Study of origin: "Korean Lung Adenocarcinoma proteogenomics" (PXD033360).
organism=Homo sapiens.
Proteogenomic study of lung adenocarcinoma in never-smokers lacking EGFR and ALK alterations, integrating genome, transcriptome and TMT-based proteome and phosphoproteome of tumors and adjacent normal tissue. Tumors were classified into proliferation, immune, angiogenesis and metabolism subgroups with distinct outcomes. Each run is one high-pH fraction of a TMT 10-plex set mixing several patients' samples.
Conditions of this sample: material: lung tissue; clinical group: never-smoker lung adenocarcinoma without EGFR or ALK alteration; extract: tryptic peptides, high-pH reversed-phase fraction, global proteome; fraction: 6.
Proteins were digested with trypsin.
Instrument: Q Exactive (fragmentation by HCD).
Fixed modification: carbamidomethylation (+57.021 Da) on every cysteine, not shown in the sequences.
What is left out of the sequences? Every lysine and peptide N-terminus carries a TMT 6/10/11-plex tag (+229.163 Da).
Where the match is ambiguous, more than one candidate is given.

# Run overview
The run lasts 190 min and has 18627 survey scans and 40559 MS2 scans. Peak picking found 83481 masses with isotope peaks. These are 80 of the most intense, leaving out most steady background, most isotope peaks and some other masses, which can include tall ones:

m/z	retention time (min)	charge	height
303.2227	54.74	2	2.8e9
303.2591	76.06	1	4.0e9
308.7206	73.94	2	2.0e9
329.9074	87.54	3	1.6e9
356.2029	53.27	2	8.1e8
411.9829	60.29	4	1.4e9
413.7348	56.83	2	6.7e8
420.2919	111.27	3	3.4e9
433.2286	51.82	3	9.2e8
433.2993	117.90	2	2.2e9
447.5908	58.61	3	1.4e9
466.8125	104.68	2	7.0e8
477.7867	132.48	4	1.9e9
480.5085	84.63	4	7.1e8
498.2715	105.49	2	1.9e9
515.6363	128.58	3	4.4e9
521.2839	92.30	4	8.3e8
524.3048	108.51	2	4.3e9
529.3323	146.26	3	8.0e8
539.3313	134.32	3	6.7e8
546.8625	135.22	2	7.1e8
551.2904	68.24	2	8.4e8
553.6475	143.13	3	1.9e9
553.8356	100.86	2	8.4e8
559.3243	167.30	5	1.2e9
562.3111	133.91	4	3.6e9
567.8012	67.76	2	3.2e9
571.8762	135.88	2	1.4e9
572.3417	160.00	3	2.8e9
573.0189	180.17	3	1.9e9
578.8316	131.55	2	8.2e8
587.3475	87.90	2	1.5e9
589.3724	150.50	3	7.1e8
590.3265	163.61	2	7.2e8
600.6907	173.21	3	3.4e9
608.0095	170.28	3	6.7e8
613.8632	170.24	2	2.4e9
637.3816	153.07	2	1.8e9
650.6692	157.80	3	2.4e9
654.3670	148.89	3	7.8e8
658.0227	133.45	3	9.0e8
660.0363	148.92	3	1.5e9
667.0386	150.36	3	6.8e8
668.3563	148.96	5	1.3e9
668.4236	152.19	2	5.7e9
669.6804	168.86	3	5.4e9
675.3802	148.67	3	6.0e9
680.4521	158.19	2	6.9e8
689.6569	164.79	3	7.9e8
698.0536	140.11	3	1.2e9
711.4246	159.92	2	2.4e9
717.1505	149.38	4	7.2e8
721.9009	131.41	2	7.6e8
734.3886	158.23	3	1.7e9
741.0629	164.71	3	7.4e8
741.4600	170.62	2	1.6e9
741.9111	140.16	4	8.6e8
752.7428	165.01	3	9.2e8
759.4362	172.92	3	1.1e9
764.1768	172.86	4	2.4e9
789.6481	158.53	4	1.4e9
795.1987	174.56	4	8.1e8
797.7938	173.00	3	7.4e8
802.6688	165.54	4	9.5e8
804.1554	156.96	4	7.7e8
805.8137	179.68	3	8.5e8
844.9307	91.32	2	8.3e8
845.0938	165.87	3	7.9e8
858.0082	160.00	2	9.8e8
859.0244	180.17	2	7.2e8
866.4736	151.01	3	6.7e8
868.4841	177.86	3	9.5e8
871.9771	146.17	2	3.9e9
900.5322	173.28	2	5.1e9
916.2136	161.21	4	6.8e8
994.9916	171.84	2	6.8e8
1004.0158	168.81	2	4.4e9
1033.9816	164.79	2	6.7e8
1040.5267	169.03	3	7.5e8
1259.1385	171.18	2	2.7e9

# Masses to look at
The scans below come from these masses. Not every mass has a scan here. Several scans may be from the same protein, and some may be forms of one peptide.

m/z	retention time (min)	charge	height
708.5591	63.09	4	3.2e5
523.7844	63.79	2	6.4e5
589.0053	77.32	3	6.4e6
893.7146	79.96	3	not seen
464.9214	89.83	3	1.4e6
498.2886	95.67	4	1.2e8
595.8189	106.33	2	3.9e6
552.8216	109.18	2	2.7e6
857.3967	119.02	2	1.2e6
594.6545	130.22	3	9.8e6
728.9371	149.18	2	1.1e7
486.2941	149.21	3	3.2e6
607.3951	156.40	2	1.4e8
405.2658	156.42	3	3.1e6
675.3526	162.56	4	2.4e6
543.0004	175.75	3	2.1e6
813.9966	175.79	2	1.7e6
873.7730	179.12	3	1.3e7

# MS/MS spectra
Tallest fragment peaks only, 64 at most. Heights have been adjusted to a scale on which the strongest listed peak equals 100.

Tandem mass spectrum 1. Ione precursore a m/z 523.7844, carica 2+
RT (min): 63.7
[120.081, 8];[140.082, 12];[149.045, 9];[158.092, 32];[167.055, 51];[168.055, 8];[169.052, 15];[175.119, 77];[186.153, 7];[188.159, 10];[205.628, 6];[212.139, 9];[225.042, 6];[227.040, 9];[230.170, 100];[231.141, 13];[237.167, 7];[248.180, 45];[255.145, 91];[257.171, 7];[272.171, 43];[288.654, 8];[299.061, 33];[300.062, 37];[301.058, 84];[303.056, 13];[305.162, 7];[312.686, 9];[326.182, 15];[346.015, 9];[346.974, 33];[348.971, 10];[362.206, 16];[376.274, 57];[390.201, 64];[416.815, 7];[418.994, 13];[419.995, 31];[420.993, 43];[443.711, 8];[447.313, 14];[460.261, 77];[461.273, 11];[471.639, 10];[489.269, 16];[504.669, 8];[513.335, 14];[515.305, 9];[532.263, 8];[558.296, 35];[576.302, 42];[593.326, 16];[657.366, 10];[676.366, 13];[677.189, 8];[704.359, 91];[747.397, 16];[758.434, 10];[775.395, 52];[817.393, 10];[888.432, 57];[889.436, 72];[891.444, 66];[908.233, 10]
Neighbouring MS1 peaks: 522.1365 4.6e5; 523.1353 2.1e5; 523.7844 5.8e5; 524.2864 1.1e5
Ions assigned:
ion	m/z
whole tag	230.17
y2-NH3+	255.15
b4+	704.36
y1+	175.12
b1+	390.20
b5+	775.40
y2+	272.17
b3+	576.30
y5+	558.30
y1-NH3+	158.09
b2+	489.27
a1+	362.21
a5+	747.40
y3-NH3+	326.18
a4+	676.37
a2+	461.27
y6+	657.37
Proposed peptide: CVSQAPR (secure)
Protein: Receptor-type tyrosine-protein phosphatase U (PTPRU, Q92729)

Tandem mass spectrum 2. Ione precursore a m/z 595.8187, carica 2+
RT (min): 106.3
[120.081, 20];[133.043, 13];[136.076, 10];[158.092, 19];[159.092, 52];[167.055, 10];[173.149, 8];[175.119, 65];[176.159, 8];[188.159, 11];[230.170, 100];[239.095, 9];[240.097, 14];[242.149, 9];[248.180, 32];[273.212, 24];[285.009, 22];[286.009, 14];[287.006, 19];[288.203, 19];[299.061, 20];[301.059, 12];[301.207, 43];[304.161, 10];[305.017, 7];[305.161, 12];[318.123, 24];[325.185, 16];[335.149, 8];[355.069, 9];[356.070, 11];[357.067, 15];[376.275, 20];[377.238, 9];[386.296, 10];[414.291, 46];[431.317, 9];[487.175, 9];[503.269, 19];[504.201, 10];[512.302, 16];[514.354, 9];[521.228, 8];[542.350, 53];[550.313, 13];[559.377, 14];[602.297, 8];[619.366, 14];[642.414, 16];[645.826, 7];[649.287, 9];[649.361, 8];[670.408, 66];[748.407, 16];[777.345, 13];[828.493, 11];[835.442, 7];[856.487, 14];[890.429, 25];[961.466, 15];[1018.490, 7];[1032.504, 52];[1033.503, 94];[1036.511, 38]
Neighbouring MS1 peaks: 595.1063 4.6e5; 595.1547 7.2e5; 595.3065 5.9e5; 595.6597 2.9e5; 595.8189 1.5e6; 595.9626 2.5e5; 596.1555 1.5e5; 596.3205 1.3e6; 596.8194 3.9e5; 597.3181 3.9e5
Ions assigned:
ion	m/z
whole tag	230.17
b4+	670.41
y1+	175.12
b3+	542.35
imm W	159.09
b2+	414.29
b1+	301.21
y6+	890.43
a1+	273.21
y2-NH3+	318.12
y1-NH3+	158.09
a4+	642.41
b5+	856.49
y5+	777.35
imm C(cam)	133.04
a5+	828.49
a2+	386.30
y3-NH3+	504.20
a3+	514.35
y4+	649.29
y3+	521.23
y2+	335.15
Proposed peptide: ALQQWCR (secure)
Protein: MICAL-like protein 2 (MICALL2, Q8IY33)

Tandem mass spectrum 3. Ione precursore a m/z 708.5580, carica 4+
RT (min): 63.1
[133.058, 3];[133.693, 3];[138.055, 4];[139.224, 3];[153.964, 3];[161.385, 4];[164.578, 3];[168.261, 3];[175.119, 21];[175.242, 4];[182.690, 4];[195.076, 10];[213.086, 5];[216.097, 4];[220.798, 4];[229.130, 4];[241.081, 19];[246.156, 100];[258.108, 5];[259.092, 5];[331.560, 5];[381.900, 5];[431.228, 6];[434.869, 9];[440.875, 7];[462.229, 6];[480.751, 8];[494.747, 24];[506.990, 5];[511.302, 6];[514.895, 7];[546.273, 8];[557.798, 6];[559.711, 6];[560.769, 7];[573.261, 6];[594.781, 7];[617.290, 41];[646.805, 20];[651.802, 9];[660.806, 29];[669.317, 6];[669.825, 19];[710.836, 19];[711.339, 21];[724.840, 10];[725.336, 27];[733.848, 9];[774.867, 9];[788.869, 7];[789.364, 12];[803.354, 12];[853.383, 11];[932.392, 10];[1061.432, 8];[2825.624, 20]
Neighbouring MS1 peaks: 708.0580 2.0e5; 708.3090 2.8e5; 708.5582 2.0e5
Ions assigned:
ion	m/z
y2+	246.16
b8++	617.29
b9++	660.81
b10++ 13C	725.34
b6++	494.75
y1+	175.12
internal EE-H2O	241.08
b11++ 13C	789.36
y7-CH4SO+	803.35
b12++	853.38
b10++	724.84
y8-CH4SO+	932.39
b9-H2O++	651.80
y9-CH4SO+	1061.43
b11++	788.87
y4+	462.23
y5-H2O+	573.26
internal EE	259.09
internal QE	258.11
internal SQ	216.10
y2-NH3+	229.13
Proposed peptide: ESRQEEMNSQQEEEEM(ox)ETDAR at M+1 (probable)
Protein: Splicing factor 3B subunit 2 (SF3B2, Q13435)

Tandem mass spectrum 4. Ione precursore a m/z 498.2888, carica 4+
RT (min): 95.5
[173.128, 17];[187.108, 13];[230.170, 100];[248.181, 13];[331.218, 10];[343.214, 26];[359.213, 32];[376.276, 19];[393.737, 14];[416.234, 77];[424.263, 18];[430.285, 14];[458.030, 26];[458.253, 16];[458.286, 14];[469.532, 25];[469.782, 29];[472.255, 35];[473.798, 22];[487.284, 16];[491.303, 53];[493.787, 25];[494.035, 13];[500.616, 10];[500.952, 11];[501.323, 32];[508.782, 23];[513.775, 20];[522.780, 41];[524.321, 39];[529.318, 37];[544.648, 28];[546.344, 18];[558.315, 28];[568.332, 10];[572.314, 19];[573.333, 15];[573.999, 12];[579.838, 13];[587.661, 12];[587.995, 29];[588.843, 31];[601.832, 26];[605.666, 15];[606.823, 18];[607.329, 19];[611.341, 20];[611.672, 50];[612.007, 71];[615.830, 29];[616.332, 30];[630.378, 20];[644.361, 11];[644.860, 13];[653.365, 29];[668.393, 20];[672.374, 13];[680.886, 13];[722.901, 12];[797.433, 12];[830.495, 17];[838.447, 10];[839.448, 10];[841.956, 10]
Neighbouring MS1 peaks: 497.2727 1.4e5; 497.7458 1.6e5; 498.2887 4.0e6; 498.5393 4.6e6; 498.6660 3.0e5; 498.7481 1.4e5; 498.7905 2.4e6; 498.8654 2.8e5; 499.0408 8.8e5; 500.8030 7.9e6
Ions assigned:
ion	m/z
whole tag	230.17
y9+++	416.23
b3+	501.32
y1+	376.28
b1+	331.22
Proposed peptide: TGLELSRDPAGRMK at M+1 (favoured)
Protein: Phospholipid transfer protein (PLTP, P55058), if the peptide is right

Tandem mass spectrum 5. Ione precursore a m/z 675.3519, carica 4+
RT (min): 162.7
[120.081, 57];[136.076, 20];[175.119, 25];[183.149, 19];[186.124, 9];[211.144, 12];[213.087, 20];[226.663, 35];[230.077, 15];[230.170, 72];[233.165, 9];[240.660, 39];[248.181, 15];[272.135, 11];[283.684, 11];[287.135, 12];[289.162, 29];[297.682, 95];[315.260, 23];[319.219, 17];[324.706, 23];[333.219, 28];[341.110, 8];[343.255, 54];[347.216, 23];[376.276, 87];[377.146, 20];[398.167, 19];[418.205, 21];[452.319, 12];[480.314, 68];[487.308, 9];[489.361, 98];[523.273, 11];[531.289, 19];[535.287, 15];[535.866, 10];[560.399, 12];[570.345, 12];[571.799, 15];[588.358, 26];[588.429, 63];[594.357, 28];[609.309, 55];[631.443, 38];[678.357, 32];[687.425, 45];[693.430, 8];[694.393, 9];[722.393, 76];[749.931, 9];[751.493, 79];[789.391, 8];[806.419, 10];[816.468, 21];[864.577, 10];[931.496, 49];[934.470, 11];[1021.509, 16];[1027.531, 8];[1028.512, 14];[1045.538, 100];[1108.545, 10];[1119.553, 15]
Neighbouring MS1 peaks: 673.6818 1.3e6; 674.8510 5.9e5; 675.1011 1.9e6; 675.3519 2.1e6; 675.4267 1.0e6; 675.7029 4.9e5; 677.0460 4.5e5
Ions assigned:
ion	m/z
b3++	297.68
whole tag	230.17
b2+	480.31
imm F	120.08
b1+	343.26
b2++	240.66
y5+	678.36
y2+	289.16
b3+	594.36
y1+	175.12
a1+	315.26
b4++	347.22
y3+	418.21
internal FND	377.15
y4+	531.29
y8+	1021.51
b7++	535.29
a2+	452.32
y2-NH3+	272.14
y9+	1108.55
y6+	806.42
b4+	693.43
y6-NH3+	789.39
Proposed peptide: LHNVFNDFLM(ox)LSNTQFIENR at M+1 (probable)
Protein: WASH complex subunit 2A (WASHC2A, Q641Q2) (or a close relative)

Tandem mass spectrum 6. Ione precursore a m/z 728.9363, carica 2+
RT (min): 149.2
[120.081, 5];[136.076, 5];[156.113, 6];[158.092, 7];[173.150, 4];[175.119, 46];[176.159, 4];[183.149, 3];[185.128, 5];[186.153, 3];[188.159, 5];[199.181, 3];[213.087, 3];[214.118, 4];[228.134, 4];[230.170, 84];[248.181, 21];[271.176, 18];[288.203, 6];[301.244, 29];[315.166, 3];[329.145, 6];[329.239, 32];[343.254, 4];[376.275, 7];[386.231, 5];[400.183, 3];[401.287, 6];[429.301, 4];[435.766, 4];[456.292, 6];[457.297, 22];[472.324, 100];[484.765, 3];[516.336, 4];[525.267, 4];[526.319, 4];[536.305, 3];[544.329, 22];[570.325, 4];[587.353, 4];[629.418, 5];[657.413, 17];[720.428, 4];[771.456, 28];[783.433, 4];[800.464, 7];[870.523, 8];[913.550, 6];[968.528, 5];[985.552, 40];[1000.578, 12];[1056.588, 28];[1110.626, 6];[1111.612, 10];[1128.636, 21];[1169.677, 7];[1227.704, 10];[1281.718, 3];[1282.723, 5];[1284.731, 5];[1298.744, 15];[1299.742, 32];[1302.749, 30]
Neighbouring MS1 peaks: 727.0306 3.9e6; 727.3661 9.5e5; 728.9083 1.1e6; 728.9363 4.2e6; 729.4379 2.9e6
Ions assigned:
ion	m/z
y4+	472.32
whole tag	230.17
y1+	175.12
b7+	985.55
b1+	329.24
a1+	301.24
b8+	1056.59
b5+	771.46
b3+	544.33
b2+	457.30
y10+	1128.64
y2-NH3+	271.18
b4+	657.41
y9+	1000.58
y10-NH3+	1111.61
b6+	870.52
b9+	1169.68
y1-NH3+	158.09
y7+	800.46
y8+	913.55
y2+	288.20
y3+	401.29
y10-H2O+	1110.63
internal NVD	329.15
internal AI	185.13
a4+	629.42
b7-NH3+	968.53
y5+	587.35
prec-NH3++	720.43
b3-H2O+	526.32
a3+	516.34
a2+	429.30
internal LN	228.13
internal NV	214.12
y7-NH3+	783.43
y5-NH3+	570.33
internal NVDA	400.18
internal SLN	315.17
Proposed peptide: VQSLNVDAIIR (secure)
Protein: Pre-mRNA-splicing factor SYF1 (XAB2, Q9HCS7)

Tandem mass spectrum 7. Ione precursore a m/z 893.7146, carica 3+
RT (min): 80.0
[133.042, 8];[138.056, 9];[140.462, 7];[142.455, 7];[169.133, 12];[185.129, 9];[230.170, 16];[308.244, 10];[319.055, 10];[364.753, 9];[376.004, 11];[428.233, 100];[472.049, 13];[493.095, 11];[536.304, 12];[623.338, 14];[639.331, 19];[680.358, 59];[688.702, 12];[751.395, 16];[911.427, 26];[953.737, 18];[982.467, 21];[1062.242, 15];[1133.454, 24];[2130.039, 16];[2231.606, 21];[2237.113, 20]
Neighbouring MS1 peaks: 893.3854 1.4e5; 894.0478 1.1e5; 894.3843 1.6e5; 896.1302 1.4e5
Ions assigned:
ion	m/z
b2-CH4SO+	428.23
y4+	680.36
y6+	911.43
b8-CH4SO+	1133.45
y7+	982.47
b4-CH4SO+	639.33
y5+	751.40
whole tag	230.17
y3+	623.34
y2+	536.30
imm C(cam)	133.04
Proposed peptide: M(ox)DPNCSCSPVGSCACAGSCK (probable)
Protein: Metallothionein-1X (MT1X, P80297)

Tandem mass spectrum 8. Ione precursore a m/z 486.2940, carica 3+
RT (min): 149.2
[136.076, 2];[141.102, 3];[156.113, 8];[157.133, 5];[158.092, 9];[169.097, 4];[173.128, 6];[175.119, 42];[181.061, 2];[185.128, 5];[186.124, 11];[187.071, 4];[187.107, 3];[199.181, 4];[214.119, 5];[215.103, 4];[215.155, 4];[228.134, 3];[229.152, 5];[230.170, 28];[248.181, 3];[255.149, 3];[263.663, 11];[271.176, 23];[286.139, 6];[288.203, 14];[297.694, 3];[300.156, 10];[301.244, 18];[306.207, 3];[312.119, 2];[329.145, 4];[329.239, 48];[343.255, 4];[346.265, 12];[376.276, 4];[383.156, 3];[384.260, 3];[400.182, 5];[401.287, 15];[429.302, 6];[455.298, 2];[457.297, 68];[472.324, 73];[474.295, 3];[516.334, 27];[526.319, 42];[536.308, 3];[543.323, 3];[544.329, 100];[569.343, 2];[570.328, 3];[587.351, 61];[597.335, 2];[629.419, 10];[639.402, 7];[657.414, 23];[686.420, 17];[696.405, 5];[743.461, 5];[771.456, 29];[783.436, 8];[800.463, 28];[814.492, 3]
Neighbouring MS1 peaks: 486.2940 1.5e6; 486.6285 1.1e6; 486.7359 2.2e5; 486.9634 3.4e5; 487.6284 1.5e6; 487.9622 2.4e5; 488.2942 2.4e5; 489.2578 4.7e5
Same neutral mass as scan 6, in a different charge state and at about the same time. Shared peaks include scan 6's b4+, b5+, y1+, y2+, y3+, y4+, y5+ and y7+.
Ions assigned:
ion	m/z
b3+	544.33
y4+	472.32
b2+	457.30
y5+	587.35
b1+	329.24
b3-H2O+	526.32
y1+	175.12
b5+	771.46
whole tag	230.17
y7+	800.46
a3+	516.33
b4+	657.41
y2-NH3+	271.18
a1+	301.24
y6+	686.42
y3+	401.29
y2+	288.20
internal NV-CO	186.12
a4+	629.42
internal DAI	300.16
y1-NH3+	158.09
y7-NH3+	783.44
b4-H2O+	639.40
a2+	429.30
internal VDA	286.14
internal NV	214.12
a5+	743.46
internal AI	185.13
internal NVDA	400.18
internal AI-CO	157.13
internal VD	215.10
internal NVD	329.15
internal DA	187.07
y3-NH3+	384.26
y5-NH3+	570.33
internal VD-CO	187.11
internal LN	228.13
y5-H2O+	569.34
y4-NH3+	455.30
Proposed peptide: VQSLNVDAIIR (secure)
Protein: Pre-mRNA-splicing factor SYF1 (XAB2, Q9HCS7)

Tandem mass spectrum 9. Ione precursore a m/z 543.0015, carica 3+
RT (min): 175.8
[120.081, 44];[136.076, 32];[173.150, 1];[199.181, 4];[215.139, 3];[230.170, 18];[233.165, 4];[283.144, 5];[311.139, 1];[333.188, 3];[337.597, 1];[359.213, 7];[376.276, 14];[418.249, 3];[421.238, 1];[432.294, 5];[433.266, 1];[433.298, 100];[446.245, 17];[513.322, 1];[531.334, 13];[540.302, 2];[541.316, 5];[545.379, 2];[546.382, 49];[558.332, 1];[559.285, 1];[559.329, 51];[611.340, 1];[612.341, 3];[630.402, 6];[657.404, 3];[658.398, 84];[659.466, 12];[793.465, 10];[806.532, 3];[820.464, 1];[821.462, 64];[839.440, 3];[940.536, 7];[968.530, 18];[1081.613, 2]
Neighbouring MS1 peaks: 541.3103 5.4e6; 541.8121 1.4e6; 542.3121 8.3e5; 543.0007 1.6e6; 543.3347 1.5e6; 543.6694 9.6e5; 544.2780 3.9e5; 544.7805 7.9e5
Ions assigned:
ion	m/z
y2+	433.30
b4+	658.40
b5+	821.46
b3+	559.33
y3+	546.38
imm F	120.08
imm Y	136.08
b6+	968.53
whole tag	230.17
b2+	446.25
y1+	376.28
a3+	531.33
y4+	659.47
a5+	793.47
a6+	940.54
b1+	359.21
a4+	630.40
internal YF-CO	283.14
b3-H2O+	541.32
a2+	418.25
y5+	806.53
b7+	1081.61
internal YF	311.14
Proposed peptide: ESLVYFLIGK (secure)
Protein: Cell division cycle protein 27 homolog (CDC27, P30260)

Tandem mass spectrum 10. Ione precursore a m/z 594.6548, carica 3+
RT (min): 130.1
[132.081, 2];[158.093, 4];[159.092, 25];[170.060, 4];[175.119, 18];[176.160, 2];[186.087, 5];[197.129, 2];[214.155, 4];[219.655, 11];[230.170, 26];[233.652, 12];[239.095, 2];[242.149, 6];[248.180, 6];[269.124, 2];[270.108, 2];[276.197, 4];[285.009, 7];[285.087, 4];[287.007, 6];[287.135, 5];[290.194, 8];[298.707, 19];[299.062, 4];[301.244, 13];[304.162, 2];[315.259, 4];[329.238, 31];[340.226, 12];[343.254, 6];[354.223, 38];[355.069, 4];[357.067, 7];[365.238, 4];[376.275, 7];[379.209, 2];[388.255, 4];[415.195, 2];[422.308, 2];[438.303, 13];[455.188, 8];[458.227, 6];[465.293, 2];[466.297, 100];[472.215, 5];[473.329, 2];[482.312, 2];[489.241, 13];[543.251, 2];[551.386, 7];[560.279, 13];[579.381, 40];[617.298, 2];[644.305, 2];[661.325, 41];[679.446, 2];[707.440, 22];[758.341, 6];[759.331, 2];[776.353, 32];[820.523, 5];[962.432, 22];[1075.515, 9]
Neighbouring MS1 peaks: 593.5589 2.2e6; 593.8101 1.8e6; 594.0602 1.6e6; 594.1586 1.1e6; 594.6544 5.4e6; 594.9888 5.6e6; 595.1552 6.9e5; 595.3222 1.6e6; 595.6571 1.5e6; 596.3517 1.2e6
Ions assigned:
ion	m/z
b2+	466.30
y6+	661.33
b3+	579.38
b4++	354.22
y7+	776.35
b1+	329.24
whole tag	230.17
imm W	159.09
b4+	707.44
y8+	962.43
y1+	175.12
y4+	489.24
a1+	301.24
a2+	438.30
y5+	560.28
b2++	233.65
y9+	1075.52
b3++	290.19
a3+	551.39
y7-H2O+	758.34
internal LQ	242.15
b5+	820.52
y2-NH3+	287.14
y4-NH3+	472.22
internal GQ	186.09
internal LQ-CO	214.16
y1-NH3+	158.09
y2+	304.16
internal HLQ	379.21
y7-NH3+	759.33
a4+	679.45
y5-NH3+	543.25
y3-NH3+	415.20
y6-NH3+	644.31
Proposed peptide: VHLQLWDTAGQER (secure)
Protein: Ras-related protein Rab-27B (RAB27B, O00194)

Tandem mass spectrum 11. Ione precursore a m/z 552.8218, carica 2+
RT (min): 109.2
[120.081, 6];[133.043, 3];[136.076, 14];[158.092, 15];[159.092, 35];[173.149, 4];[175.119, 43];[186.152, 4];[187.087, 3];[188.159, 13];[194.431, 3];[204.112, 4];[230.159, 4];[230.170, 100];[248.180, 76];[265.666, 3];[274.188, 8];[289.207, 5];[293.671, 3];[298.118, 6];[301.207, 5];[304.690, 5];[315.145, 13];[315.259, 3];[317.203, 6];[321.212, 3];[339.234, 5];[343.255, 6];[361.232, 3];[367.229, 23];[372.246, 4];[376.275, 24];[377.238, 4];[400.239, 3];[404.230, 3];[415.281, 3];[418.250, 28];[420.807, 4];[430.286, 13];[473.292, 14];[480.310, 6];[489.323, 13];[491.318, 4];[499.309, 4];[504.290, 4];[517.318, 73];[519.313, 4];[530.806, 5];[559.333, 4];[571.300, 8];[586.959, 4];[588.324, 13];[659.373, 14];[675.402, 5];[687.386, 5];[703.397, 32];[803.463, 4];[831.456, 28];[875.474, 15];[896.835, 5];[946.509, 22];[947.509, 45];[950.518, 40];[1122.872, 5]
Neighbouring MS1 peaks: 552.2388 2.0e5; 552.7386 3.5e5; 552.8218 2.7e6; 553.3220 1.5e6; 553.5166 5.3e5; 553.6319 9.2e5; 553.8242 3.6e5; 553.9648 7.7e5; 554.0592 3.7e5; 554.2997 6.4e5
Ions assigned:
ion	m/z
whole tag	230.17
b3+	517.32
y1+	175.12
imm W	159.09
b4+	703.40
b2+	418.25
b5+	831.46
y1-NH3+	158.09
a3+	489.32
y4+	588.32
y2+	274.19
y4-NH3+	571.30
b1+	317.20
a1+	289.21
a4+	675.40
b3-H2O+	499.31
a5+	803.46
b2-H2O+	400.24
Proposed peptide: STVWQVR (secure)
Protein: Dynein axonemal assembly factor 10 (DNAAF10, Q96MX6)

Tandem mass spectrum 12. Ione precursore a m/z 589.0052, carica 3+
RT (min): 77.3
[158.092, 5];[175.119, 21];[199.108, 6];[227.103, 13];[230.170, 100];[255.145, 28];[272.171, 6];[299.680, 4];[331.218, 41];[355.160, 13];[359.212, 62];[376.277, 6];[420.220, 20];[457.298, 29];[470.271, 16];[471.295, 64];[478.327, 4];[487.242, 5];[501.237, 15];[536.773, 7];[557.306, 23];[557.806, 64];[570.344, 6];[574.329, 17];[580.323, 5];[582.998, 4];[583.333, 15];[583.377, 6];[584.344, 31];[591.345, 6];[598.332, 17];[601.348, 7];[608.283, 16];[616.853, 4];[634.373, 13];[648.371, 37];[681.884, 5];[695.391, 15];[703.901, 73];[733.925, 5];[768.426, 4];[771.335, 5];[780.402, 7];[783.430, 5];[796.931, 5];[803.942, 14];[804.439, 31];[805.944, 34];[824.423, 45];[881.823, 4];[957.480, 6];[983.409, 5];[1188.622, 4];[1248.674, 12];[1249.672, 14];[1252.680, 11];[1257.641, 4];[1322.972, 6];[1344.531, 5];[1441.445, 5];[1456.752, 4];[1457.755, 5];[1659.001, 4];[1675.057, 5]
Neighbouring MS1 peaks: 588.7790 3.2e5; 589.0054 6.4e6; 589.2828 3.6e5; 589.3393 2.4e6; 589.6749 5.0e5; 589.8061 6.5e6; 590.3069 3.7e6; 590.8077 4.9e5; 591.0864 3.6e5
Ions assigned:
ion	m/z
whole tag	230.17
y10++	703.90
b4++	471.30
b1+	359.21
y7+	824.42
a1+	331.22
b7++	648.37
b6++	584.34
y2-NH3+	255.15
y1+	175.12
y5+	598.33
y4+	470.27
prec-NH3+++	583.33
y10-NH3++	695.39
internal PE	227.10
internal PEQ	355.16
internal PQK	583.38
y2+	272.17
y8++	591.35
internal PT	199.11
y1-NH3+	158.09
y5-H2O+	580.32
prec-H2O+++	583.00
Proposed peptide: EPQKPEQPTPR (secure)
Protein: WASH complex subunit 2A (WASHC2A, Q641Q2) (or a close relative)

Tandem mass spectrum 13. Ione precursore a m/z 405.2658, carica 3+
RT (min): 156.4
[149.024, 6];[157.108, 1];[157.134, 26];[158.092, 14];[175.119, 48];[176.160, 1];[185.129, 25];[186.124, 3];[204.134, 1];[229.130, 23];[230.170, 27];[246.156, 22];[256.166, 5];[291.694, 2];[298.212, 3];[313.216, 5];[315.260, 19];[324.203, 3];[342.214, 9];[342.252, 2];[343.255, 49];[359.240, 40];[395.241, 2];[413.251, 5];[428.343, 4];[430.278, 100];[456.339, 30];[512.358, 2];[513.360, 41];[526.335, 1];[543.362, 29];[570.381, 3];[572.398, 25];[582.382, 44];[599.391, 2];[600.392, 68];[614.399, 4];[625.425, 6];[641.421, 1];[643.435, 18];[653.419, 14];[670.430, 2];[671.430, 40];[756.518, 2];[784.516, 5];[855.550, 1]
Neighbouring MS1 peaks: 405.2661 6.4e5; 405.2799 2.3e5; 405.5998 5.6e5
Ions assigned:
ion	m/z
y4+	430.28
b4+	600.39
b1+	343.26
y1+	175.12
b4-H2O+	582.38
b3+	513.36
y3+	359.24
b5+	671.43
b2+	456.34
y5+	543.36
whole tag	230.17
internal AL-CO	157.13
a4+	572.40
internal AL	185.13
y2-NH3+	229.13
y2+	246.16
a1+	315.26
a5+	643.44
y1-NH3+	158.09
b5-H2O+	653.42
y3-NH3+	342.21
b6+	784.52
y4-NH3+	413.25
internal ALA	256.17
y6+	614.40
a2+	428.34
internal LAL	298.21
a6+	756.52
y5-NH3+	526.34
b7+	855.55
y1-H2O+	157.11
Proposed peptide: LLGSALALAR (secure)
Protein: NADPH oxidase 2 (CYBB, P04839)

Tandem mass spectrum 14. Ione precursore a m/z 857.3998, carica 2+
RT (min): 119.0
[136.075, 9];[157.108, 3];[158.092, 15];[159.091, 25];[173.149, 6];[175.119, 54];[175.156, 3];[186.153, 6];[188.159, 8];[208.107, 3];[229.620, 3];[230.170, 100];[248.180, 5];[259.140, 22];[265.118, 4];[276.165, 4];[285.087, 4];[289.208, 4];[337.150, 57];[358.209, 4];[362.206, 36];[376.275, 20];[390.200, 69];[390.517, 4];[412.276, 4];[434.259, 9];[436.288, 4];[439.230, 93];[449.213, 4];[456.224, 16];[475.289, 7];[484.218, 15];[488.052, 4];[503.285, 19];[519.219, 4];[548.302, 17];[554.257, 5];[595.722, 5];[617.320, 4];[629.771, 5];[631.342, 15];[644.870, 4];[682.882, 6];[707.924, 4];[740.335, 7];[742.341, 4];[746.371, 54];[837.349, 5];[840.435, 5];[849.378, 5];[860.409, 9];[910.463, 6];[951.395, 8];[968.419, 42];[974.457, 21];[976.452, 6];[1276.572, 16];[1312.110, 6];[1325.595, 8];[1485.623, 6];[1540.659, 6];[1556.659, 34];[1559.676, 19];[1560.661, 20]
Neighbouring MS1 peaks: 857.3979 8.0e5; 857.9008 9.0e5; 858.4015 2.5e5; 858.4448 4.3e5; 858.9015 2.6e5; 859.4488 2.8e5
Ions assigned:
ion	m/z
whole tag	230.17
y3+	439.23
b1+	390.20
y1+	175.12
b4+	746.37
y7+	968.42
a1+	362.21
imm W	159.09
y2-NH3+	259.14
b6+	974.46
b2+	503.29
b3+	631.34
y1-NH3+	158.09
b5+	860.41
imm Y	136.08
y7-NH3+	951.40
a2+	475.29
y5+	740.34
y6-NH3+	837.35
y4+	554.26
y2+	276.17
internal YT	265.12
y1-H2O+	157.11
Proposed peptide: CLQDNNWDYTR (secure)
Protein: Nuclear RNA export factor 1 (NXF1, Q9UBU9)

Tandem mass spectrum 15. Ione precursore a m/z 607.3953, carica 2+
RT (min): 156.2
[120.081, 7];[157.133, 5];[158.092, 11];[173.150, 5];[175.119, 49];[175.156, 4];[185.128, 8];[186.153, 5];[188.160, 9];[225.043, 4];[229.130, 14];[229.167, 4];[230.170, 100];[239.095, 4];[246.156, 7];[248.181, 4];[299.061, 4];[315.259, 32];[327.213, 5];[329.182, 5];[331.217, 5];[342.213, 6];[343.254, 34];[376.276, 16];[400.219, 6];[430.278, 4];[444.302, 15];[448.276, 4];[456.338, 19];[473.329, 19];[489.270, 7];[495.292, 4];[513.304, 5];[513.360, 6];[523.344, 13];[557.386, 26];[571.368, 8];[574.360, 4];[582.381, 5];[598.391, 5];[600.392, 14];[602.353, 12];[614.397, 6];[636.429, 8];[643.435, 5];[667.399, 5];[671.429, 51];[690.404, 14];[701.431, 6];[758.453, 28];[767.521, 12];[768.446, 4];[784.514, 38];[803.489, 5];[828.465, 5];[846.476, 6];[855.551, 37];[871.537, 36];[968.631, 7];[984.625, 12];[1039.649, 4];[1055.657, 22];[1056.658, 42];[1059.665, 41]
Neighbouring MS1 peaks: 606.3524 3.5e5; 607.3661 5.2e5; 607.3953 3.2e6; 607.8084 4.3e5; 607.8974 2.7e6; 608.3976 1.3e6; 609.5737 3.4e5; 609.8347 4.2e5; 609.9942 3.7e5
Same neutral mass as scan 13, in a different charge state and at about the same time. Shared peaks include that scan's b4+, b5+, b6+, b7+, y1+, y2+, y4+ and y6+.
Ions assigned:
ion	m/z
whole tag	230.17
b5+	671.43
y1+	175.12
b6+	784.51
b7+	855.55
y9+	871.54
b1+	343.25
a1+	315.26
y8+	758.45
b2+	456.34
b4+	600.39
y2-NH3+	229.13
y1-NH3+	158.09
internal AL	185.13
y2+	246.16
b8+	968.63
y3-NH3+	342.21
b3+	513.36
y7+	701.43
y6+	614.40
internal AL-CO	157.13
b4-H2O+	582.38
internal LGSA	329.18
a5+	643.44
prec-H2O++	598.39
y4+	430.28
Proposed peptide: LLGSALALAR (secure)
Protein: NADPH oxidase 2 (CYBB, P04839)

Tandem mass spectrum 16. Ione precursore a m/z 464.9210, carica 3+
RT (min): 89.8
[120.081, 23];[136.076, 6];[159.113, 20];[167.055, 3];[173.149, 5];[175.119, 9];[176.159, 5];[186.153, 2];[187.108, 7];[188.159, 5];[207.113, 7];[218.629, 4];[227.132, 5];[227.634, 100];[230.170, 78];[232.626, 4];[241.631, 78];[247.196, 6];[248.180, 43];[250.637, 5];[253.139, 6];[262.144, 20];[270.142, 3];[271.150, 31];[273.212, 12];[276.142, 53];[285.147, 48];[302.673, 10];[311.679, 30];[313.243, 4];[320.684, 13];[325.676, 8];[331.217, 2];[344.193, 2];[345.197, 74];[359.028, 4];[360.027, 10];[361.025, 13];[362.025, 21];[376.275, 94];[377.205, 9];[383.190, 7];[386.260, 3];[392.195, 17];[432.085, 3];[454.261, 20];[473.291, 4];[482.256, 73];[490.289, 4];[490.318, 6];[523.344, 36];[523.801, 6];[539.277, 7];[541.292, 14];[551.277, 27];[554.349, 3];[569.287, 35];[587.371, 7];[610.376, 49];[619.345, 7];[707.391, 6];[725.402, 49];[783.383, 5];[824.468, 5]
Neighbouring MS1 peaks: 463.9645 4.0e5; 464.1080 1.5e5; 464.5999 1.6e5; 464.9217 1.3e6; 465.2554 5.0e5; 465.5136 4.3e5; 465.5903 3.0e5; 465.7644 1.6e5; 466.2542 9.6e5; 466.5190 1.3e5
Ions assigned:
ion	m/z
y1+	376.28
whole tag	230.17
b2++	241.63
b1+	345.20
b2+	482.26
b3-H2O++	276.14
y4+	725.40
y3+	610.38
b3++	285.15
y2+	523.34
b3+	569.29
b3-H2O+	551.28
imm F	120.08
a2+	454.26
internal SV-CO	159.11
b5++	392.20
a3+	541.29
b4-H2O++	325.68
internal SV	187.11
b5-H2O++	383.19
y4-H2O+	707.39
b5+	783.38
y5+	824.47
b2-H2O++	232.63
Proposed peptide: DHSVDSFK (secure)
Protein: WASH complex subunit 2A (WASHC2A, Q641Q2)

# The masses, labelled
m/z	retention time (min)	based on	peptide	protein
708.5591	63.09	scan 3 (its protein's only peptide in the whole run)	ESRQEEMNSQQEEEEM(ox)ETDAR at M+1	SF3B2 (rests on one peptide)
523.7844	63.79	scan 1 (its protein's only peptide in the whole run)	CVSQAPR	PTPRU (rests on one peptide)
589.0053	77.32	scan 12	EPQKPEQPTPR	WASHC2A (or a close relative)
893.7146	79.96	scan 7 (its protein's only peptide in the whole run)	M(ox)DPNCSCSPVGSCACAGSCK	MT1X (rests on one peptide)
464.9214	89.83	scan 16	DHSVDSFK	WASHC2A
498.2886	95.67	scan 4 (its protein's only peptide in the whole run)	TGLELSRDPAGRMK at M+1 (uncertain)	PLTP, if the peptide is right (rests on one peptide)
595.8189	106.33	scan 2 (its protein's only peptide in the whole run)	ALQQWCR	MICALL2 (rests on one peptide)
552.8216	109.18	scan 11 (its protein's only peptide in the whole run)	STVWQVR	DNAAF10 (rests on one peptide)
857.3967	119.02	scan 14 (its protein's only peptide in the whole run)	CLQDNNWDYTR	NXF1 (rests on one peptide)
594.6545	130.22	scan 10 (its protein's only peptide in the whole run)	VHLQLWDTAGQER	RAB27B (rests on one peptide)
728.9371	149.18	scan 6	VQSLNVDAIIR	XAB2
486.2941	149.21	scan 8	VQSLNVDAIIR	XAB2
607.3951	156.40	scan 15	LLGSALALAR	CYBB
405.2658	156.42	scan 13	LLGSALALAR	CYBB
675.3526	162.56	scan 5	LHNVFNDFLM(ox)LSNTQFIENR at M+1	WASHC2A (or a close relative)
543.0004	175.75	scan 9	ESLVYFLIGK	CDC27
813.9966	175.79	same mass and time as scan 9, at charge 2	ESLVYFLIGK	CDC27
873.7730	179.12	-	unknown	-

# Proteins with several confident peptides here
- Scans 5, 12 and 16: 3 peptides of WASH complex subunit 2A (WASHC2A, Q641Q2). These scans cover residues 79-98, 429-439 and 907-914 of its 1341 residues. 2 of the peptides could also come from a close relative.